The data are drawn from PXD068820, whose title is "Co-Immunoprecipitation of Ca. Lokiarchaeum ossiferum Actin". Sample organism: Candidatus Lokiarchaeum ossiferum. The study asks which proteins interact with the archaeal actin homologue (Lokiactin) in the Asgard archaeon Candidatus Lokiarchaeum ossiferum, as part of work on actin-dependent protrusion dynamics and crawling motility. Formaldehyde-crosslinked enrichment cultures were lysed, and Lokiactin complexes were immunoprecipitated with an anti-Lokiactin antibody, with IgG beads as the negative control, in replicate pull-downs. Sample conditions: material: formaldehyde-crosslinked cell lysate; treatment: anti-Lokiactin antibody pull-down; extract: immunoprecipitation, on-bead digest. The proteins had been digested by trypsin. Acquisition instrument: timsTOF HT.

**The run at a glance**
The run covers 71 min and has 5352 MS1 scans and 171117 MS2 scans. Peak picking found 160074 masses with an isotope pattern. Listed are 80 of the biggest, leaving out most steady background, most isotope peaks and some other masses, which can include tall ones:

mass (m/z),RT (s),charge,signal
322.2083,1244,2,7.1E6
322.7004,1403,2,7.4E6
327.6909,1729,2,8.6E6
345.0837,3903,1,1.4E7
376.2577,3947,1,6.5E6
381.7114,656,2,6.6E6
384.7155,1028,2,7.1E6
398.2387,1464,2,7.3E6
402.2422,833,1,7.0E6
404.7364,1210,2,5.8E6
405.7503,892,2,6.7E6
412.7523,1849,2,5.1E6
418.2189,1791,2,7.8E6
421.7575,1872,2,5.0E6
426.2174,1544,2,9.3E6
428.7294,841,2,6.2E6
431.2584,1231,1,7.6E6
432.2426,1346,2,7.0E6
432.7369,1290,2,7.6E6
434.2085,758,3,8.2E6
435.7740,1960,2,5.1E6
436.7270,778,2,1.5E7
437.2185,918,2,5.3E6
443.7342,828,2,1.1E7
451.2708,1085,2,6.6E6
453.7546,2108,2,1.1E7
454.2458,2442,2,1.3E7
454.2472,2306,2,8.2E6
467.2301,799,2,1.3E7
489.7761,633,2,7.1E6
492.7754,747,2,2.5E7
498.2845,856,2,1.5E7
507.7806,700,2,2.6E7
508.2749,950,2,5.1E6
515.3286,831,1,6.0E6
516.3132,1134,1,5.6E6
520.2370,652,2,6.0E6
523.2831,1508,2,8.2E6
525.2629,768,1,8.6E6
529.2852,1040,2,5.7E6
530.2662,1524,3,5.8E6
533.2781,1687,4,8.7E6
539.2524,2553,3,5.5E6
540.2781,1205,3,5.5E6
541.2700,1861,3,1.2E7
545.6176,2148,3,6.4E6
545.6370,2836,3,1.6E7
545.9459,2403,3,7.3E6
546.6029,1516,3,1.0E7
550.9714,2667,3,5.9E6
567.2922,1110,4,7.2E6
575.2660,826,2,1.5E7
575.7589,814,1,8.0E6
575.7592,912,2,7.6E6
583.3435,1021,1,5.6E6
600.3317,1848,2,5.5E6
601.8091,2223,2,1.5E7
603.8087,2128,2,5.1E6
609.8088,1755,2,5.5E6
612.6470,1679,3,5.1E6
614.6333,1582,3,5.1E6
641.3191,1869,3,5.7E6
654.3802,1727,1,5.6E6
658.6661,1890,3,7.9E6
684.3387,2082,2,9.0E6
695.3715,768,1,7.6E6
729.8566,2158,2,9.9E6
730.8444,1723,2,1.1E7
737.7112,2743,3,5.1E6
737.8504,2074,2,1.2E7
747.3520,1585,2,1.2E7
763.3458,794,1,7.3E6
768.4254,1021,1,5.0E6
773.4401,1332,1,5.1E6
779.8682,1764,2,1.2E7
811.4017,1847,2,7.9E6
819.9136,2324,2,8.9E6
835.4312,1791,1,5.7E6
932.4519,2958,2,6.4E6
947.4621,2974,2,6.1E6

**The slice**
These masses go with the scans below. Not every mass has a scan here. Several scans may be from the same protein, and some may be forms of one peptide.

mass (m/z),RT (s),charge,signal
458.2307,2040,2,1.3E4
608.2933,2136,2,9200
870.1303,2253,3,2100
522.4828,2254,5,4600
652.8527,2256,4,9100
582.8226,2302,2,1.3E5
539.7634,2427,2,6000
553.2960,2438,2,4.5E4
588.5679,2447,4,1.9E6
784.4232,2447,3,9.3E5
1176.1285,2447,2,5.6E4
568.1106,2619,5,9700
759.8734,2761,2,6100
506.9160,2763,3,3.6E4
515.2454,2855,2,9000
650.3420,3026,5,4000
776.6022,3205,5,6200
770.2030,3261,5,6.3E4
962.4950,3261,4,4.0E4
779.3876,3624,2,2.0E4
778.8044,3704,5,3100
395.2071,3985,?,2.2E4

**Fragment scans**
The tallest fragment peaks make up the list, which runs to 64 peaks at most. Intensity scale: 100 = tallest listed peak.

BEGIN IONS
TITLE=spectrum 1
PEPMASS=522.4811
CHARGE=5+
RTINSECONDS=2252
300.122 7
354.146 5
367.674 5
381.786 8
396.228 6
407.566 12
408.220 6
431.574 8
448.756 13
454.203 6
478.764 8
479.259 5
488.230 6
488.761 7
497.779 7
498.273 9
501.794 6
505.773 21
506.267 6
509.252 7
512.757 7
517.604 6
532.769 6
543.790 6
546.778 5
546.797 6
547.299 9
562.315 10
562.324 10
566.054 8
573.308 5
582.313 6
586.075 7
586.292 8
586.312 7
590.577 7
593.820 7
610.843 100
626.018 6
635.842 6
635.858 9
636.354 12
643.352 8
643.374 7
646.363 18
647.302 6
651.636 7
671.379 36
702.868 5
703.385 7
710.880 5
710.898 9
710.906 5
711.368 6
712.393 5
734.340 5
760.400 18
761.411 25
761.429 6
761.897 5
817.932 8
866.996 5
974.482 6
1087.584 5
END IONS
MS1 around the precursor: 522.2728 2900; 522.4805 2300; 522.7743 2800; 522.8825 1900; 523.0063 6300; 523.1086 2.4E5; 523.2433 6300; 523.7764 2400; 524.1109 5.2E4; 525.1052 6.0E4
Putative peptide: VDPSEHPVLLTEAPLNPRPNREK (strong, 90%)
Assignments: 407.566 is y10 3+, 448.756 is y7 2+, 505.773 is y8 2+, 562.324 is y9 2+, 610.843 is y10 2+, 643.352 is y5, 646.363 is y11 2+, 710.880 is y12 2+, 761.411 is y13 2+, 974.482 is b9, 1087.584 is b10

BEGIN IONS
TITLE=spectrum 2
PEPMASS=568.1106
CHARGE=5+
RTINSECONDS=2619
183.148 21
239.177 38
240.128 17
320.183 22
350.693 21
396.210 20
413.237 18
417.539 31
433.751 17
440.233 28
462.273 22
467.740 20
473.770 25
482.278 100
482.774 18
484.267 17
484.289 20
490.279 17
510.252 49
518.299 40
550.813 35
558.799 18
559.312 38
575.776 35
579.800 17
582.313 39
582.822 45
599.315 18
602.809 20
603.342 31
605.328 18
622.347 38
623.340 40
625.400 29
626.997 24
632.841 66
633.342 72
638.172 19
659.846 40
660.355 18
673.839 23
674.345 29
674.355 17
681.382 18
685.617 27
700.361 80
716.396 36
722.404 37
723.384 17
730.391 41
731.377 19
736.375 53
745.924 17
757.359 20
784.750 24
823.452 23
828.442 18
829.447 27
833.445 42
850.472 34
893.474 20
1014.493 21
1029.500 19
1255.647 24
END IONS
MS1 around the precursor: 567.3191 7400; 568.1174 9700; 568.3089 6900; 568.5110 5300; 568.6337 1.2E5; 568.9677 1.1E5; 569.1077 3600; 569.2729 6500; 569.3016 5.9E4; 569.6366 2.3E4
Putative peptide: TDLRVDPSEHPVLLTEAPLNPRPNR (strong, 90%)
Assignments: 433.751 is y7 2+, 482.278 is y8 2+, 484.289 is internal DLRV, 575.776 is b10 2+, 582.313 is y10 2+, 622.347 is y5-NH3, 632.841 is y11 2+, 633.342 is y11 2+ iso1, 673.839 is b12 2+, 674.345 is b12 2+ iso1, 700.361 is b6, 745.924 is y13 2+, 828.442 is b15-H2O 2+

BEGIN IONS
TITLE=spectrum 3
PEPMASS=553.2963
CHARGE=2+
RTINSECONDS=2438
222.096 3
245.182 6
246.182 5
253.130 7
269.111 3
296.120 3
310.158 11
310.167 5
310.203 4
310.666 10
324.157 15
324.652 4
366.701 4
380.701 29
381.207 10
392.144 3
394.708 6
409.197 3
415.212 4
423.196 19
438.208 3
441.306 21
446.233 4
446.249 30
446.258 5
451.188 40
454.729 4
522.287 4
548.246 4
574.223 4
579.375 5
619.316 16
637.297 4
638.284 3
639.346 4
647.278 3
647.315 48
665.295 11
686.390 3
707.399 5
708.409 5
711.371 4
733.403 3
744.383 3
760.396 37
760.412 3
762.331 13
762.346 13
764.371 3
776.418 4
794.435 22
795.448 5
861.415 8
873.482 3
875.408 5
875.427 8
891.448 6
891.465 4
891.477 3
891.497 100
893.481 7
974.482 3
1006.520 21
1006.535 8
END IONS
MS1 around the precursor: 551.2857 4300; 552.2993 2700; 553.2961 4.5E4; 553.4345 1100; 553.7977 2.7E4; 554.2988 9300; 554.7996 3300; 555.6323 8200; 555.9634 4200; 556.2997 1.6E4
Putative peptide: VDPSEHPVLL (very strong, 99%)
Assignments: 245.182 is y2, 441.306 is y4, 446.249 is y8 2+, 548.246 is internal PSEHP, 637.297 is a6, 647.278 is b6-H2O, 647.315 is internal PSEHPV, 665.295 is b6, 707.399 is y6, 762.346 is b7, 776.418 is y7-H2O, 794.435 is y7, 861.415 is b8, 873.482 is y8-H2O, 891.497 is y8, 974.482 is b9, 1006.520 is y9

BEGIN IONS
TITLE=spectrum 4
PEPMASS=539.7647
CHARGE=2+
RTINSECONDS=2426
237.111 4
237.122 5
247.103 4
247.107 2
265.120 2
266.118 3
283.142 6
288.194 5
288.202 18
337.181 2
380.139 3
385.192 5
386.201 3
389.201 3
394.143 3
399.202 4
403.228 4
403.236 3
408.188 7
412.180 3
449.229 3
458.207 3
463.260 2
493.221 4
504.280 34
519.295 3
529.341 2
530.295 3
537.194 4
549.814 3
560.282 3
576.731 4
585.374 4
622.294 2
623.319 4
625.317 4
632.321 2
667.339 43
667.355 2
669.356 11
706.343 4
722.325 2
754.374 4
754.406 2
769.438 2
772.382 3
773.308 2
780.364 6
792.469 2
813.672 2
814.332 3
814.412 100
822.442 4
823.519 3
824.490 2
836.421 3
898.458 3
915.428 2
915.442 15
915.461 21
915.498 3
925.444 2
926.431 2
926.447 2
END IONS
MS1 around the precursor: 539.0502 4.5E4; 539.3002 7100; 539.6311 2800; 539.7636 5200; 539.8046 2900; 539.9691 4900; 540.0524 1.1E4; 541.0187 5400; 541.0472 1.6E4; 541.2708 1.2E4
Putative peptide: YTFYTDLR (very strong, 99%)
Assignments: 237.122 is a2, 247.107 is b2-H2O, 265.120 is b2, 288.202 is y2, 386.201 is y3-NH3, 399.202 is y6-NH3 2+, 403.228 is y3, 412.180 is b3, 449.229 is y7-H2O 2+, 504.280 is y4, 667.339 is y5, 773.308 is b6-H2O, 814.412 is y6, 915.461 is y7

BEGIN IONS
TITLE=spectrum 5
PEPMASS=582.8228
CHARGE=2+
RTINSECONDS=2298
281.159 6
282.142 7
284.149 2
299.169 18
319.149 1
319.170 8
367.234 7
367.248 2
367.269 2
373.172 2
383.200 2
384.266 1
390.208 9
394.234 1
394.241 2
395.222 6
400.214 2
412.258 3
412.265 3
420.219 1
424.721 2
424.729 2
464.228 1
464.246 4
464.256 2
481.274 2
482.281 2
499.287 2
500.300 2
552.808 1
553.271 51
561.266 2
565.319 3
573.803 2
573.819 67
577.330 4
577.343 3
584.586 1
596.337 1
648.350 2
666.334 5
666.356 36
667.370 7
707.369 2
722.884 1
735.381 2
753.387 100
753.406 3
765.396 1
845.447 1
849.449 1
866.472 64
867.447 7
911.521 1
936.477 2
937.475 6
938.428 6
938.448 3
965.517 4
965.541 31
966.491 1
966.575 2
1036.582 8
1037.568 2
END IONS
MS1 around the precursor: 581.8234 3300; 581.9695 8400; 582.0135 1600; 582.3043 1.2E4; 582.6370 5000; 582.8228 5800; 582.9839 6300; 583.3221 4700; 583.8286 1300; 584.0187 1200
Putative peptide: QAVLSLYASGR (very strong, 99%)
Assignments: 281.159 is b3-H2O, 282.142 is b3-NH3, 299.169 is b3, 319.170 is y3, 390.208 is y4, 394.241 is b4-H2O, 412.258 is b4, 481.274 is b5-H2O, 499.287 is b5, 553.271 is y5, 573.819 is parent-H2O 2+, 648.350 is y6-H2O, 666.356 is y6, 735.381 is y7-H2O, 753.387 is y7, 849.449 is y8-NH3, 866.472 is y8, 965.541 is y9, 1036.582 is y10

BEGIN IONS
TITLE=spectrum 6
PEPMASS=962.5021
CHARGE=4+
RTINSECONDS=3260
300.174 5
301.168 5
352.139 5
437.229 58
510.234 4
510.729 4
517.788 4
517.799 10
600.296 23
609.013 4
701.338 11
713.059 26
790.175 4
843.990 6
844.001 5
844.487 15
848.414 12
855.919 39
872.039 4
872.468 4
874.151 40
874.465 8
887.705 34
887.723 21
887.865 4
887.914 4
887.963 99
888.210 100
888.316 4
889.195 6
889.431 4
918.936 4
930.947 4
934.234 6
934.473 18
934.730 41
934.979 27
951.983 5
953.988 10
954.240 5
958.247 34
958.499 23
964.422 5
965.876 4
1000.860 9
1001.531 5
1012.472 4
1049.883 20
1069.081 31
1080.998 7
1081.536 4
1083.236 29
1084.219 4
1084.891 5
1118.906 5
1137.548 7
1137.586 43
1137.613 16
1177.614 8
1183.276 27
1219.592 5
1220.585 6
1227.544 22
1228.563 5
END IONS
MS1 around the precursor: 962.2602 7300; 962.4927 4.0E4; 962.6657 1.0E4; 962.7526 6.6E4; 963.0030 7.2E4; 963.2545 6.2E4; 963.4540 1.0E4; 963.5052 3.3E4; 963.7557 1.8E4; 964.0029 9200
Putative peptide: IWHYTFYTDLRVDPSEHPVLLTEAPLNPRPNR (strong, 90%)
Assignments: 300.174 is b2, 437.229 is b3, 517.799 is y9 2+, 600.296 is b4, 701.338 is b5, 713.059 is y19 3+, 843.990 is y15 2+, 848.414 is b6, 855.919 is b13 2+, 874.151 is y23 3+, 887.705 is y30 4+, 934.234 is y31 4+, 958.247 is parent-NH3 4+, 958.499 is parent-NH3 4+ iso1, 1012.472 is b16 2+, 1069.081 is y19 2+, 1080.998 is b17 2+, 1083.236 is y28 3+, 1137.586 is y29 3+, 1183.276 is y30 3+, 1227.544 is b9

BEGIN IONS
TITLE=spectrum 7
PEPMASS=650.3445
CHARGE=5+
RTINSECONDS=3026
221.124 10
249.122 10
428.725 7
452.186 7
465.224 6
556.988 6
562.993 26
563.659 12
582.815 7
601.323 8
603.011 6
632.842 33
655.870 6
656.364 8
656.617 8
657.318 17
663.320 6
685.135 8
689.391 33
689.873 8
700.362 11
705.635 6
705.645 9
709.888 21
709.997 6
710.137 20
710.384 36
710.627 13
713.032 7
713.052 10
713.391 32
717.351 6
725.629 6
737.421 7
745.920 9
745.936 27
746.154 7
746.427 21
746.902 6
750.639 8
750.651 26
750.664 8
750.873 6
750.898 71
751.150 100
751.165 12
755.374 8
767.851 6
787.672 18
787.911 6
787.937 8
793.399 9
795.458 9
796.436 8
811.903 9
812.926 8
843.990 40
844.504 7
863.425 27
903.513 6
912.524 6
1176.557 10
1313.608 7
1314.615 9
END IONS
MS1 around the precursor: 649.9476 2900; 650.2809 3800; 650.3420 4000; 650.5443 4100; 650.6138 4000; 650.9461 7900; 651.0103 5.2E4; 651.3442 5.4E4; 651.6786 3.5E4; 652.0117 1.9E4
Compared with scan 6, this peptide measures about 599.29 Da lighter. Recurring here: scan 6's y15 2+ and y19 3+. Shifted by that mass: scan 6's b6 to 249.122 (b2 here).
Putative peptide: TFYTDLRVDPSEHPVLLTEAPLNPRPNR (strong, 90%)
Assignments: 221.124 is a2, 249.122 is b2, 562.993 is y15 3+, 632.842 is y11 2+, 689.391 is y12 2+, 713.052 is y19 3+, 737.421 is y13-NH3 2+, 745.920 is y13 2+, 795.458 is y14 2+, 843.990 is y15 2+, 903.513 is y16-H2O 2+, 912.524 is y16 2+

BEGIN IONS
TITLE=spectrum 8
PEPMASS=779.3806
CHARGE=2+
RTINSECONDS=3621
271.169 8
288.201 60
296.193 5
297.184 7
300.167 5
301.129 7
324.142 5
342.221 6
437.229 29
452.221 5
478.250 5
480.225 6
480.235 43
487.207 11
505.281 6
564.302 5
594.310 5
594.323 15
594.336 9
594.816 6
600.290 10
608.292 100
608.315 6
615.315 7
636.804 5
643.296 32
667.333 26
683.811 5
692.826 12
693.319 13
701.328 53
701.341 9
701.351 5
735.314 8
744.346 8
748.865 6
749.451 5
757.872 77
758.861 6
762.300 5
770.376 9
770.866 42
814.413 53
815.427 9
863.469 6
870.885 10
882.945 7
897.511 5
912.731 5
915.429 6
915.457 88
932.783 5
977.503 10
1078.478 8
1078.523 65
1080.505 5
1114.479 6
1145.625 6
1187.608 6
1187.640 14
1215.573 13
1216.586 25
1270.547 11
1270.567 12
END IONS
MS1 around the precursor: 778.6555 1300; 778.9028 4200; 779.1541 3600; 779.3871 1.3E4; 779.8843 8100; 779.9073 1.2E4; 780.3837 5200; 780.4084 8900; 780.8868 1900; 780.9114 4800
Relative to scan 4, the neutral mass is about 479.23 Da heavier. Shared peaks include scan 4's y2, y5, y6 and y7. Moved by the same mass: scan 4's b2 to 744.346 (b5 here).
Putative peptide: (carb)-IWHYTFYTDLR (strong, 85%)
Assignments: 288.201 is y2, 301.129 is internal HY, 324.142 is internal WH, 480.235 is b3, 487.207 is internal WHY, 608.292 is y9 2+, 643.296 is b4, 667.333 is y5, 692.826 is y10-NH3 2+, 701.328 is y10 2+, 744.346 is b5, 770.376 is parent-H2O 2+, 770.866 is parent-NH3 2+, 814.413 is y6, 915.457 is y7, 1078.523 is y8, 1215.573 is y9, 1270.547 is b9

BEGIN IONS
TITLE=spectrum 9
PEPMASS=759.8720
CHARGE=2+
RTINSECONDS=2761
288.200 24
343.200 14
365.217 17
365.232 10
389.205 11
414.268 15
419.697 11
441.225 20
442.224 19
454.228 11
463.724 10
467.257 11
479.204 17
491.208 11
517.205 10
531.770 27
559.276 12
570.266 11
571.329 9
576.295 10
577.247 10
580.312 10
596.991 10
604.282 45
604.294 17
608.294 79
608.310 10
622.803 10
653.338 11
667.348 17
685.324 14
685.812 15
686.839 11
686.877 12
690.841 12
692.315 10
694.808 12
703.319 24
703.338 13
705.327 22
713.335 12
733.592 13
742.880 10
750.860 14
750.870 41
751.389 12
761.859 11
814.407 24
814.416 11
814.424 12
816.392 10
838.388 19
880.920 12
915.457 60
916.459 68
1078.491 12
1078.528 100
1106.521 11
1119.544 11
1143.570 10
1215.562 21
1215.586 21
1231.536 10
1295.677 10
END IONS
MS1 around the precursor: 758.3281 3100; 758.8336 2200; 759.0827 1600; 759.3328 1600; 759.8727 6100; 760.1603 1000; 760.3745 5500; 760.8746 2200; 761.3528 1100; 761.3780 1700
Relative to scan 8, this peptide measures about 39.02 Da lighter. Shared peaks include that scan's y2, y5, y6, y7, y8, y9 and y9 2+. Shifted by that mass: scan 8's b3 to 441.225, b4 to 604.282, b5 to 705.327, b9 to 1231.536.
Putative peptide: IW(kyn)HYTFYTDLR (strong, 90%)
Assignments: 288.200 is y2, 441.225 is b3, 491.208 is internal W(kyn)HY, 576.295 is a4, 604.282 is b4, 608.294 is y9 2+, 667.348 is y5, 694.808 is y10-NH3 2+, 703.338 is y10 2+, 705.327 is b5, 750.870 is parent-H2O 2+, 814.407 is y6, 915.457 is y7, 916.459 is y7 iso1, 1078.528 is y8, 1215.586 is y9, 1231.536 is b9

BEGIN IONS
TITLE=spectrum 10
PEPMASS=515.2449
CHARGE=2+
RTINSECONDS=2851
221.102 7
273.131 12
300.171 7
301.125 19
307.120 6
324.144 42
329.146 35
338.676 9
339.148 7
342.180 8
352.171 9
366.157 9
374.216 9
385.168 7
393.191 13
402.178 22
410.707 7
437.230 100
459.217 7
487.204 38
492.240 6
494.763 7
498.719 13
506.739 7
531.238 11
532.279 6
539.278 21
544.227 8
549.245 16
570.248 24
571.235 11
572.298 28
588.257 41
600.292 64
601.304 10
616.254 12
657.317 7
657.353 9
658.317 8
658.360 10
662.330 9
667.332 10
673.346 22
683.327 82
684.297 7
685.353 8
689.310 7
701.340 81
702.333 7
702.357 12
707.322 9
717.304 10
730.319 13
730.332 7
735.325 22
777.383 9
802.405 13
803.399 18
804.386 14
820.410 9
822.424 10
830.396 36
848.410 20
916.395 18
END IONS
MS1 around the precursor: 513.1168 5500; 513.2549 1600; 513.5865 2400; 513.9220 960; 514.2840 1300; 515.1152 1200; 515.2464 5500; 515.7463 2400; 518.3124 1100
Compared with scan 6, the neutral mass is about 2817.50 Da lighter. Shared peaks include scan 6's b2, b3, b4, b5 and b6.
Putative peptide: IWHYTFY (very strong, 99%)
Assignments: 300.171 is b2, 324.144 is internal WH, 329.146 is y2, 402.178 is internal HYT, 437.230 is b3, 506.739 is parent-NH3 2+, 549.245 is internal HYTF, 572.298 is a4, 588.257 is internal WHYT, 600.292 is b4, 673.346 is a5, 683.327 is b5-H2O, 701.340 is b5, 730.319 is y5, 820.410 is a6, 830.396 is b6-H2O, 848.410 is b6, 916.395 is y6

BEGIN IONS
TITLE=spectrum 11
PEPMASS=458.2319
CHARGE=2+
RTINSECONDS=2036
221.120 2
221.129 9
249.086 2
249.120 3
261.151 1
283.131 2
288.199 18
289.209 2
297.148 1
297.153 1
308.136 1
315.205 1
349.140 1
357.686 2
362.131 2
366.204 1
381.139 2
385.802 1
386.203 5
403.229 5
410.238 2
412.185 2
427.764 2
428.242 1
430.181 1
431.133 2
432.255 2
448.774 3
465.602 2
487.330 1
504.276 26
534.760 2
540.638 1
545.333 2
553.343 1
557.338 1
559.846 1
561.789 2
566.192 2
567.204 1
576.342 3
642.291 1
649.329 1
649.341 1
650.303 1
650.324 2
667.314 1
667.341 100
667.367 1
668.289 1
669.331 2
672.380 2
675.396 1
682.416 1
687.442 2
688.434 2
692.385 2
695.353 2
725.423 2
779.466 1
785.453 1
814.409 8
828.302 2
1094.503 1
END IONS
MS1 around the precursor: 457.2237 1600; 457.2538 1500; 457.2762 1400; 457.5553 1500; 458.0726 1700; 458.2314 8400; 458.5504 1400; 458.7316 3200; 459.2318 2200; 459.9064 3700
Against scan 4, this peptide measures about 163.07 Da lighter. Recurring here: scan 4's y2, y3, y4, y5 and y6. Moved by the same mass: that scan's b3 to 249.120 (b2 here).
Putative peptide: TFYTDLR (very strong, 99%)
Assignments: 221.129 is a2, 249.120 is b2, 288.199 is y2, 386.203 is y3-NH3, 403.229 is y3, 412.185 is b3, 504.276 is y4, 649.329 is y5-H2O, 667.341 is y5, 814.409 is y6

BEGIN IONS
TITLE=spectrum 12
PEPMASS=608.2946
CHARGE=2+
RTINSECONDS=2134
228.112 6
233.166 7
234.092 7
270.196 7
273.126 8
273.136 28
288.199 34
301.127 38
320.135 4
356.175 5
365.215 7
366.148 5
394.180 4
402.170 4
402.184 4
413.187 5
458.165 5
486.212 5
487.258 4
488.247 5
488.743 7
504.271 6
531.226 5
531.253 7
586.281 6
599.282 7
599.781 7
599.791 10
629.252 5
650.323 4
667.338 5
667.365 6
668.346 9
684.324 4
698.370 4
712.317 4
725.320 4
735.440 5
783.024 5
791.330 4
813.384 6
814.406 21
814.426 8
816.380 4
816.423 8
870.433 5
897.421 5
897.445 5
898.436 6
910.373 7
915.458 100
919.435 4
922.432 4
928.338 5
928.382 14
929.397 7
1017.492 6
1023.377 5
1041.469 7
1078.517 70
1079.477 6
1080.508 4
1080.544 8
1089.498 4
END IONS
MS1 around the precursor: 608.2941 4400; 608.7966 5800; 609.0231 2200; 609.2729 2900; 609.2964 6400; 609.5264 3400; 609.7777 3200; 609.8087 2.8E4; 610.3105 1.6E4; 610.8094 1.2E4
Relative to scan 4, this peptide measures about 137.06 Da heavier. Shared peaks include scan 4's y2, y4, y5, y6 and y7. Moved by the same mass: scan 4's b2 to 402.184 (b3 here).
Putative peptide: HYTFYTDLR (very strong, 99%)
Assignments: 273.136 is a2, 288.199 is y2, 301.127 is b2, 402.184 is b3, 487.258 is y4-NH3, 504.271 is y4, 531.226 is b4-H2O, 531.253 is y8-NH3 2+, 599.282 is parent-H2O 2+, 599.781 is parent-NH3 2+, 650.323 is y5-NH3, 667.338 is y5, 712.317 is b5, 814.406 is y6, 897.445 is y7-H2O, 898.436 is y7-NH3, 910.373 is b7-H2O, 915.458 is y7, 928.382 is b7, 1041.469 is b8, 1078.517 is y8

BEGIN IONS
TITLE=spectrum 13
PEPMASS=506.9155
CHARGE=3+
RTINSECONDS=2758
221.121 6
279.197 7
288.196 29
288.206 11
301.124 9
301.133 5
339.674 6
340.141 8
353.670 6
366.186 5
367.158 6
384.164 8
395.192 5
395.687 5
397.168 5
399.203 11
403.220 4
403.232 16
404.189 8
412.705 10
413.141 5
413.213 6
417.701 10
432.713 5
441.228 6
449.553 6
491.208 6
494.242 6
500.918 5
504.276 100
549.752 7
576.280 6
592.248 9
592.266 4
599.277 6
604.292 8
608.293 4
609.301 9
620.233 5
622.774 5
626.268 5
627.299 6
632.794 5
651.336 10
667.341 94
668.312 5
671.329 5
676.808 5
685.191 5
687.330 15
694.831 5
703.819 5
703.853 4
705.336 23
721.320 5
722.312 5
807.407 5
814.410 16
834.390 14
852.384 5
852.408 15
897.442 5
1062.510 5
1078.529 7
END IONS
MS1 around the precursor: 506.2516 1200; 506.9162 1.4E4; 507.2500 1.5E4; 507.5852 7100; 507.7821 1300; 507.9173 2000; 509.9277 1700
The same neutral mass as scan 9, at another charge and at about the same time. The peaks in common include scan 9's b3, b4, b5, y2, y5, y6, y8 and y9 2+.
Putative peptide: IW(kyn)HYTFYTDLR (strong, 90%)
Assignments: 288.206 is y2, 301.133 is internal HY, 403.232 is y3, 417.701 is b6-H2O 2+, 441.228 is b3, 491.208 is internal W(kyn)HY, 500.918 is parent-H2O 3+, 504.276 is y4, 549.752 is b8-H2O 2+, 599.277 is y9-H2O 2+, 604.292 is b4, 608.293 is y9 2+, 667.341 is y5, 687.330 is b5-H2O, 705.336 is b5, 814.410 is y6, 834.390 is b6-H2O, 852.408 is b6, 897.442 is y7-H2O, 1078.529 is y8

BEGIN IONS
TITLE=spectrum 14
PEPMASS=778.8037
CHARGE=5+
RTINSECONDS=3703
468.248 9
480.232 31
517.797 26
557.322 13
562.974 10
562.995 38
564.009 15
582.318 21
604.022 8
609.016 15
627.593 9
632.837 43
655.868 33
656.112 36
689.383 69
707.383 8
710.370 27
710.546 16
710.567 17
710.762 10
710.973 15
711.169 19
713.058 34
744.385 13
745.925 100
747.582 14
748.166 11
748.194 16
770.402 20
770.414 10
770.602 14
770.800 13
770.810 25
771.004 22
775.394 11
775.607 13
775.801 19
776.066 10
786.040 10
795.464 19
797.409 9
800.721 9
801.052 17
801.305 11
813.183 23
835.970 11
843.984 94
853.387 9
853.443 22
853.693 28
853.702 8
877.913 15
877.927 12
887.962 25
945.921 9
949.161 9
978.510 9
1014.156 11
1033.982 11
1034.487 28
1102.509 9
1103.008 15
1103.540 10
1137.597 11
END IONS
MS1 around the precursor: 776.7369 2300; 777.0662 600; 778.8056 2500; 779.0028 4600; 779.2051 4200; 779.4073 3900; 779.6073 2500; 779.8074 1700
Putative peptide: (carb)-IWHYTFYTDLRVDPSEHPVLLTEAPLNPRPNR (very weak, 35%)
Assignments: 480.232 is b3, 517.797 is y9 2+, 562.995 is y15 3+, 582.318 is y10 2+, 632.837 is y11 2+, 689.383 is y12 2+, 710.370 is y30 5+, 710.567 is y30 5+ iso1, 710.762 is y30 5+ iso2, 713.058 is y19 3+, 745.925 is y13 2+, 747.582 is y31 5+, 775.394 is parent-NH3 5+, 795.464 is y14 2+, 800.721 is b19 3+, 801.052 is b19 3+ iso1, 843.984 is y15 2+, 1033.982 is b16 2+, 1102.509 is b17 2+, 1103.008 is b17 2+ iso1, 1137.597 is y29 3+

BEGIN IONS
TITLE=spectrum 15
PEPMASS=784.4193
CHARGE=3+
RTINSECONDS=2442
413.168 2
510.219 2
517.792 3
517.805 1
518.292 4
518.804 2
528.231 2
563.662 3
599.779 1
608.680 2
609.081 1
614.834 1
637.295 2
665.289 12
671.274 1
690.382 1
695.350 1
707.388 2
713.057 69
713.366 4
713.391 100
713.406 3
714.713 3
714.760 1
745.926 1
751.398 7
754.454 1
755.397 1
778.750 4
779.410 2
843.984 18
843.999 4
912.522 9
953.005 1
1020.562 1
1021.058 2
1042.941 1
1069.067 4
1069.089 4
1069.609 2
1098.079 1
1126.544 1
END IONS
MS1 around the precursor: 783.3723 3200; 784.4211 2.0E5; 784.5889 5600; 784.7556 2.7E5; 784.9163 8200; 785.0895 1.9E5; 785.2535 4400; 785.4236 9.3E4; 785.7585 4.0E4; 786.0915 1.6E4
Compared with scan 7, this peptide measures about 896.45 Da lighter. The peaks in common include that scan's y13 2+, y15 2+, y16 2+ and y19 3+.
Putative peptide: VDPSEHPVLLTEAPLNPRPNR (strong, 90%)
Assignments: 510.219 is b5-H2O, 517.792 is y9 2+, 518.292 is y9 2+ iso1, 528.231 is b5, 637.295 is a6, 665.289 is b6, 713.057 is y19 3+, 713.391 is y19 3+ iso1, 745.926 is y13 2+, 751.398 is y20 3+, 778.750 is parent-NH3 3+, 843.984 is y15 2+, 912.522 is y16 2+, 1020.562 is y18 2+, 1021.058 is y18 2+ iso1, 1069.089 is y19 2+

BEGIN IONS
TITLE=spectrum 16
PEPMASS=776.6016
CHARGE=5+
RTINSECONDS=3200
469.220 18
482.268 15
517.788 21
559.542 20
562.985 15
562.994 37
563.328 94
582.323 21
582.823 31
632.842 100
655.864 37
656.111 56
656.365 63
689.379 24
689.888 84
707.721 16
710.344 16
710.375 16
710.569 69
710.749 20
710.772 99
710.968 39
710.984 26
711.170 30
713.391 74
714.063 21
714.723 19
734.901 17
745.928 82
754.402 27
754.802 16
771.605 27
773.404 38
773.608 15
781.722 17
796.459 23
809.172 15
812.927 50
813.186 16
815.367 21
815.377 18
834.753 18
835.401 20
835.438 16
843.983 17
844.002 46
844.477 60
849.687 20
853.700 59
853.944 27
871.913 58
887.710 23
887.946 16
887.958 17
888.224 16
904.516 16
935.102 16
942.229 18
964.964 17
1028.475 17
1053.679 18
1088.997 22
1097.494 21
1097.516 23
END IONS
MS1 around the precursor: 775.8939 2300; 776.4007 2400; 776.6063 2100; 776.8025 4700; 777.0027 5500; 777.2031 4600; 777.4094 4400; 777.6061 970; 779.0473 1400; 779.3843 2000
Putative peptide: IW(diox)HYTFYTDLRVDPSEHPVLLTEAPLNPRPNR (very weak, 35%)
Assignments: 469.220 is b3, 562.994 is y15 3+, 582.323 is y10 2+, 582.823 is y10 2+ iso1, 632.842 is y11 2+, 689.379 is y12 2+, 745.928 is y13 2+, 834.753 is b20 3+, 843.983 is y15 2+, 871.913 is b13 2+, 1028.475 is b16 2+

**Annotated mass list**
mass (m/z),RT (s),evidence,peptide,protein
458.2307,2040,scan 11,TFYTDLR,"Actin, cytoplasmic 2 (A0ABY6HUK8)"
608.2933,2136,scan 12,HYTFYTDLR,"Actin, cytoplasmic 2 (A0ABY6HUK8)"
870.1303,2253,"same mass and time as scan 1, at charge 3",VDPSEHPVLLTEAPLNPRPNREK,"Actin, cytoplasmic 2 (A0ABY6HUK8)"
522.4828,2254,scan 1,VDPSEHPVLLTEAPLNPRPNREK,"Actin, cytoplasmic 2 (A0ABY6HUK8)"
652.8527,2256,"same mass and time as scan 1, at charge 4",VDPSEHPVLLTEAPLNPRPNREK,"Actin, cytoplasmic 2 (A0ABY6HUK8)"
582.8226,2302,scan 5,QAVLSLYASGR,"Actin, cytoplasmic 2 (A0ABY6HUK8)"
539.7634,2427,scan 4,YTFYTDLR,"Actin, cytoplasmic 2 (A0ABY6HUK8)"
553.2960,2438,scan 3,VDPSEHPVLL,"Actin, cytoplasmic 2 (A0ABY6HUK8)"
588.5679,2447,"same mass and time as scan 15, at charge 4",VDPSEHPVLLTEAPLNPRPNR,"Actin, cytoplasmic 2 (A0ABY6HUK8)"
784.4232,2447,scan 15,VDPSEHPVLLTEAPLNPRPNR,"Actin, cytoplasmic 2 (A0ABY6HUK8)"
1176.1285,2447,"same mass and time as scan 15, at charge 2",VDPSEHPVLLTEAPLNPRPNR,"Actin, cytoplasmic 2 (A0ABY6HUK8)"
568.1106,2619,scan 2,TDLRVDPSEHPVLLTEAPLNPRPNR,"Actin, cytoplasmic 2 (A0ABY6HUK8)"
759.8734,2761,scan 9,IW(kyn)HYTFYTDLR,"Actin, cytoplasmic 2 (A0ABY6HUK8)"
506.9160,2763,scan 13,IW(kyn)HYTFYTDLR,"Actin, cytoplasmic 2 (A0ABY6HUK8)"
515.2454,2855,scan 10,IWHYTFY,"Actin, cytoplasmic 2 (A0ABY6HUK8)"
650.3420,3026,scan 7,TFYTDLRVDPSEHPVLLTEAPLNPRPNR,"Actin, cytoplasmic 2 (A0ABY6HUK8)"
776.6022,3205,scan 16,IW(diox)HYTFYTDLRVDPSEHPVLLTEAPLNPRPNR (only a guess),"Actin, cytoplasmic 2 (A0ABY6HUK8), if the peptide is right"
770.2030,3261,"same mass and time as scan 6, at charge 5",IWHYTFYTDLRVDPSEHPVLLTEAPLNPRPNR,"Actin, cytoplasmic 2 (A0ABY6HUK8)"
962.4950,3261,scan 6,IWHYTFYTDLRVDPSEHPVLLTEAPLNPRPNR,"Actin, cytoplasmic 2 (A0ABY6HUK8)"
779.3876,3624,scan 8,(carb)-IWHYTFYTDLR,"Actin, cytoplasmic 2 (A0ABY6HUK8)"
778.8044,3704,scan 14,(carb)-IWHYTFYTDLRVDPSEHPVLLTEAPLNPRPNR (only a guess),"Actin, cytoplasmic 2 (A0ABY6HUK8), if the peptide is right"
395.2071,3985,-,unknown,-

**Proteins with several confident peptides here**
- Scans 1, 2, 3, 4, 5, 6, 7, 8, 9, 10, 11, 12, 13 and 15: 12 peptides of Actin, cytoplasmic 2 (NEF87_003313, A0ABY6HUK8). These scans cover residues 88-121 and 140-150 of its 377 residues. Scans 14 and 16 may belong here too.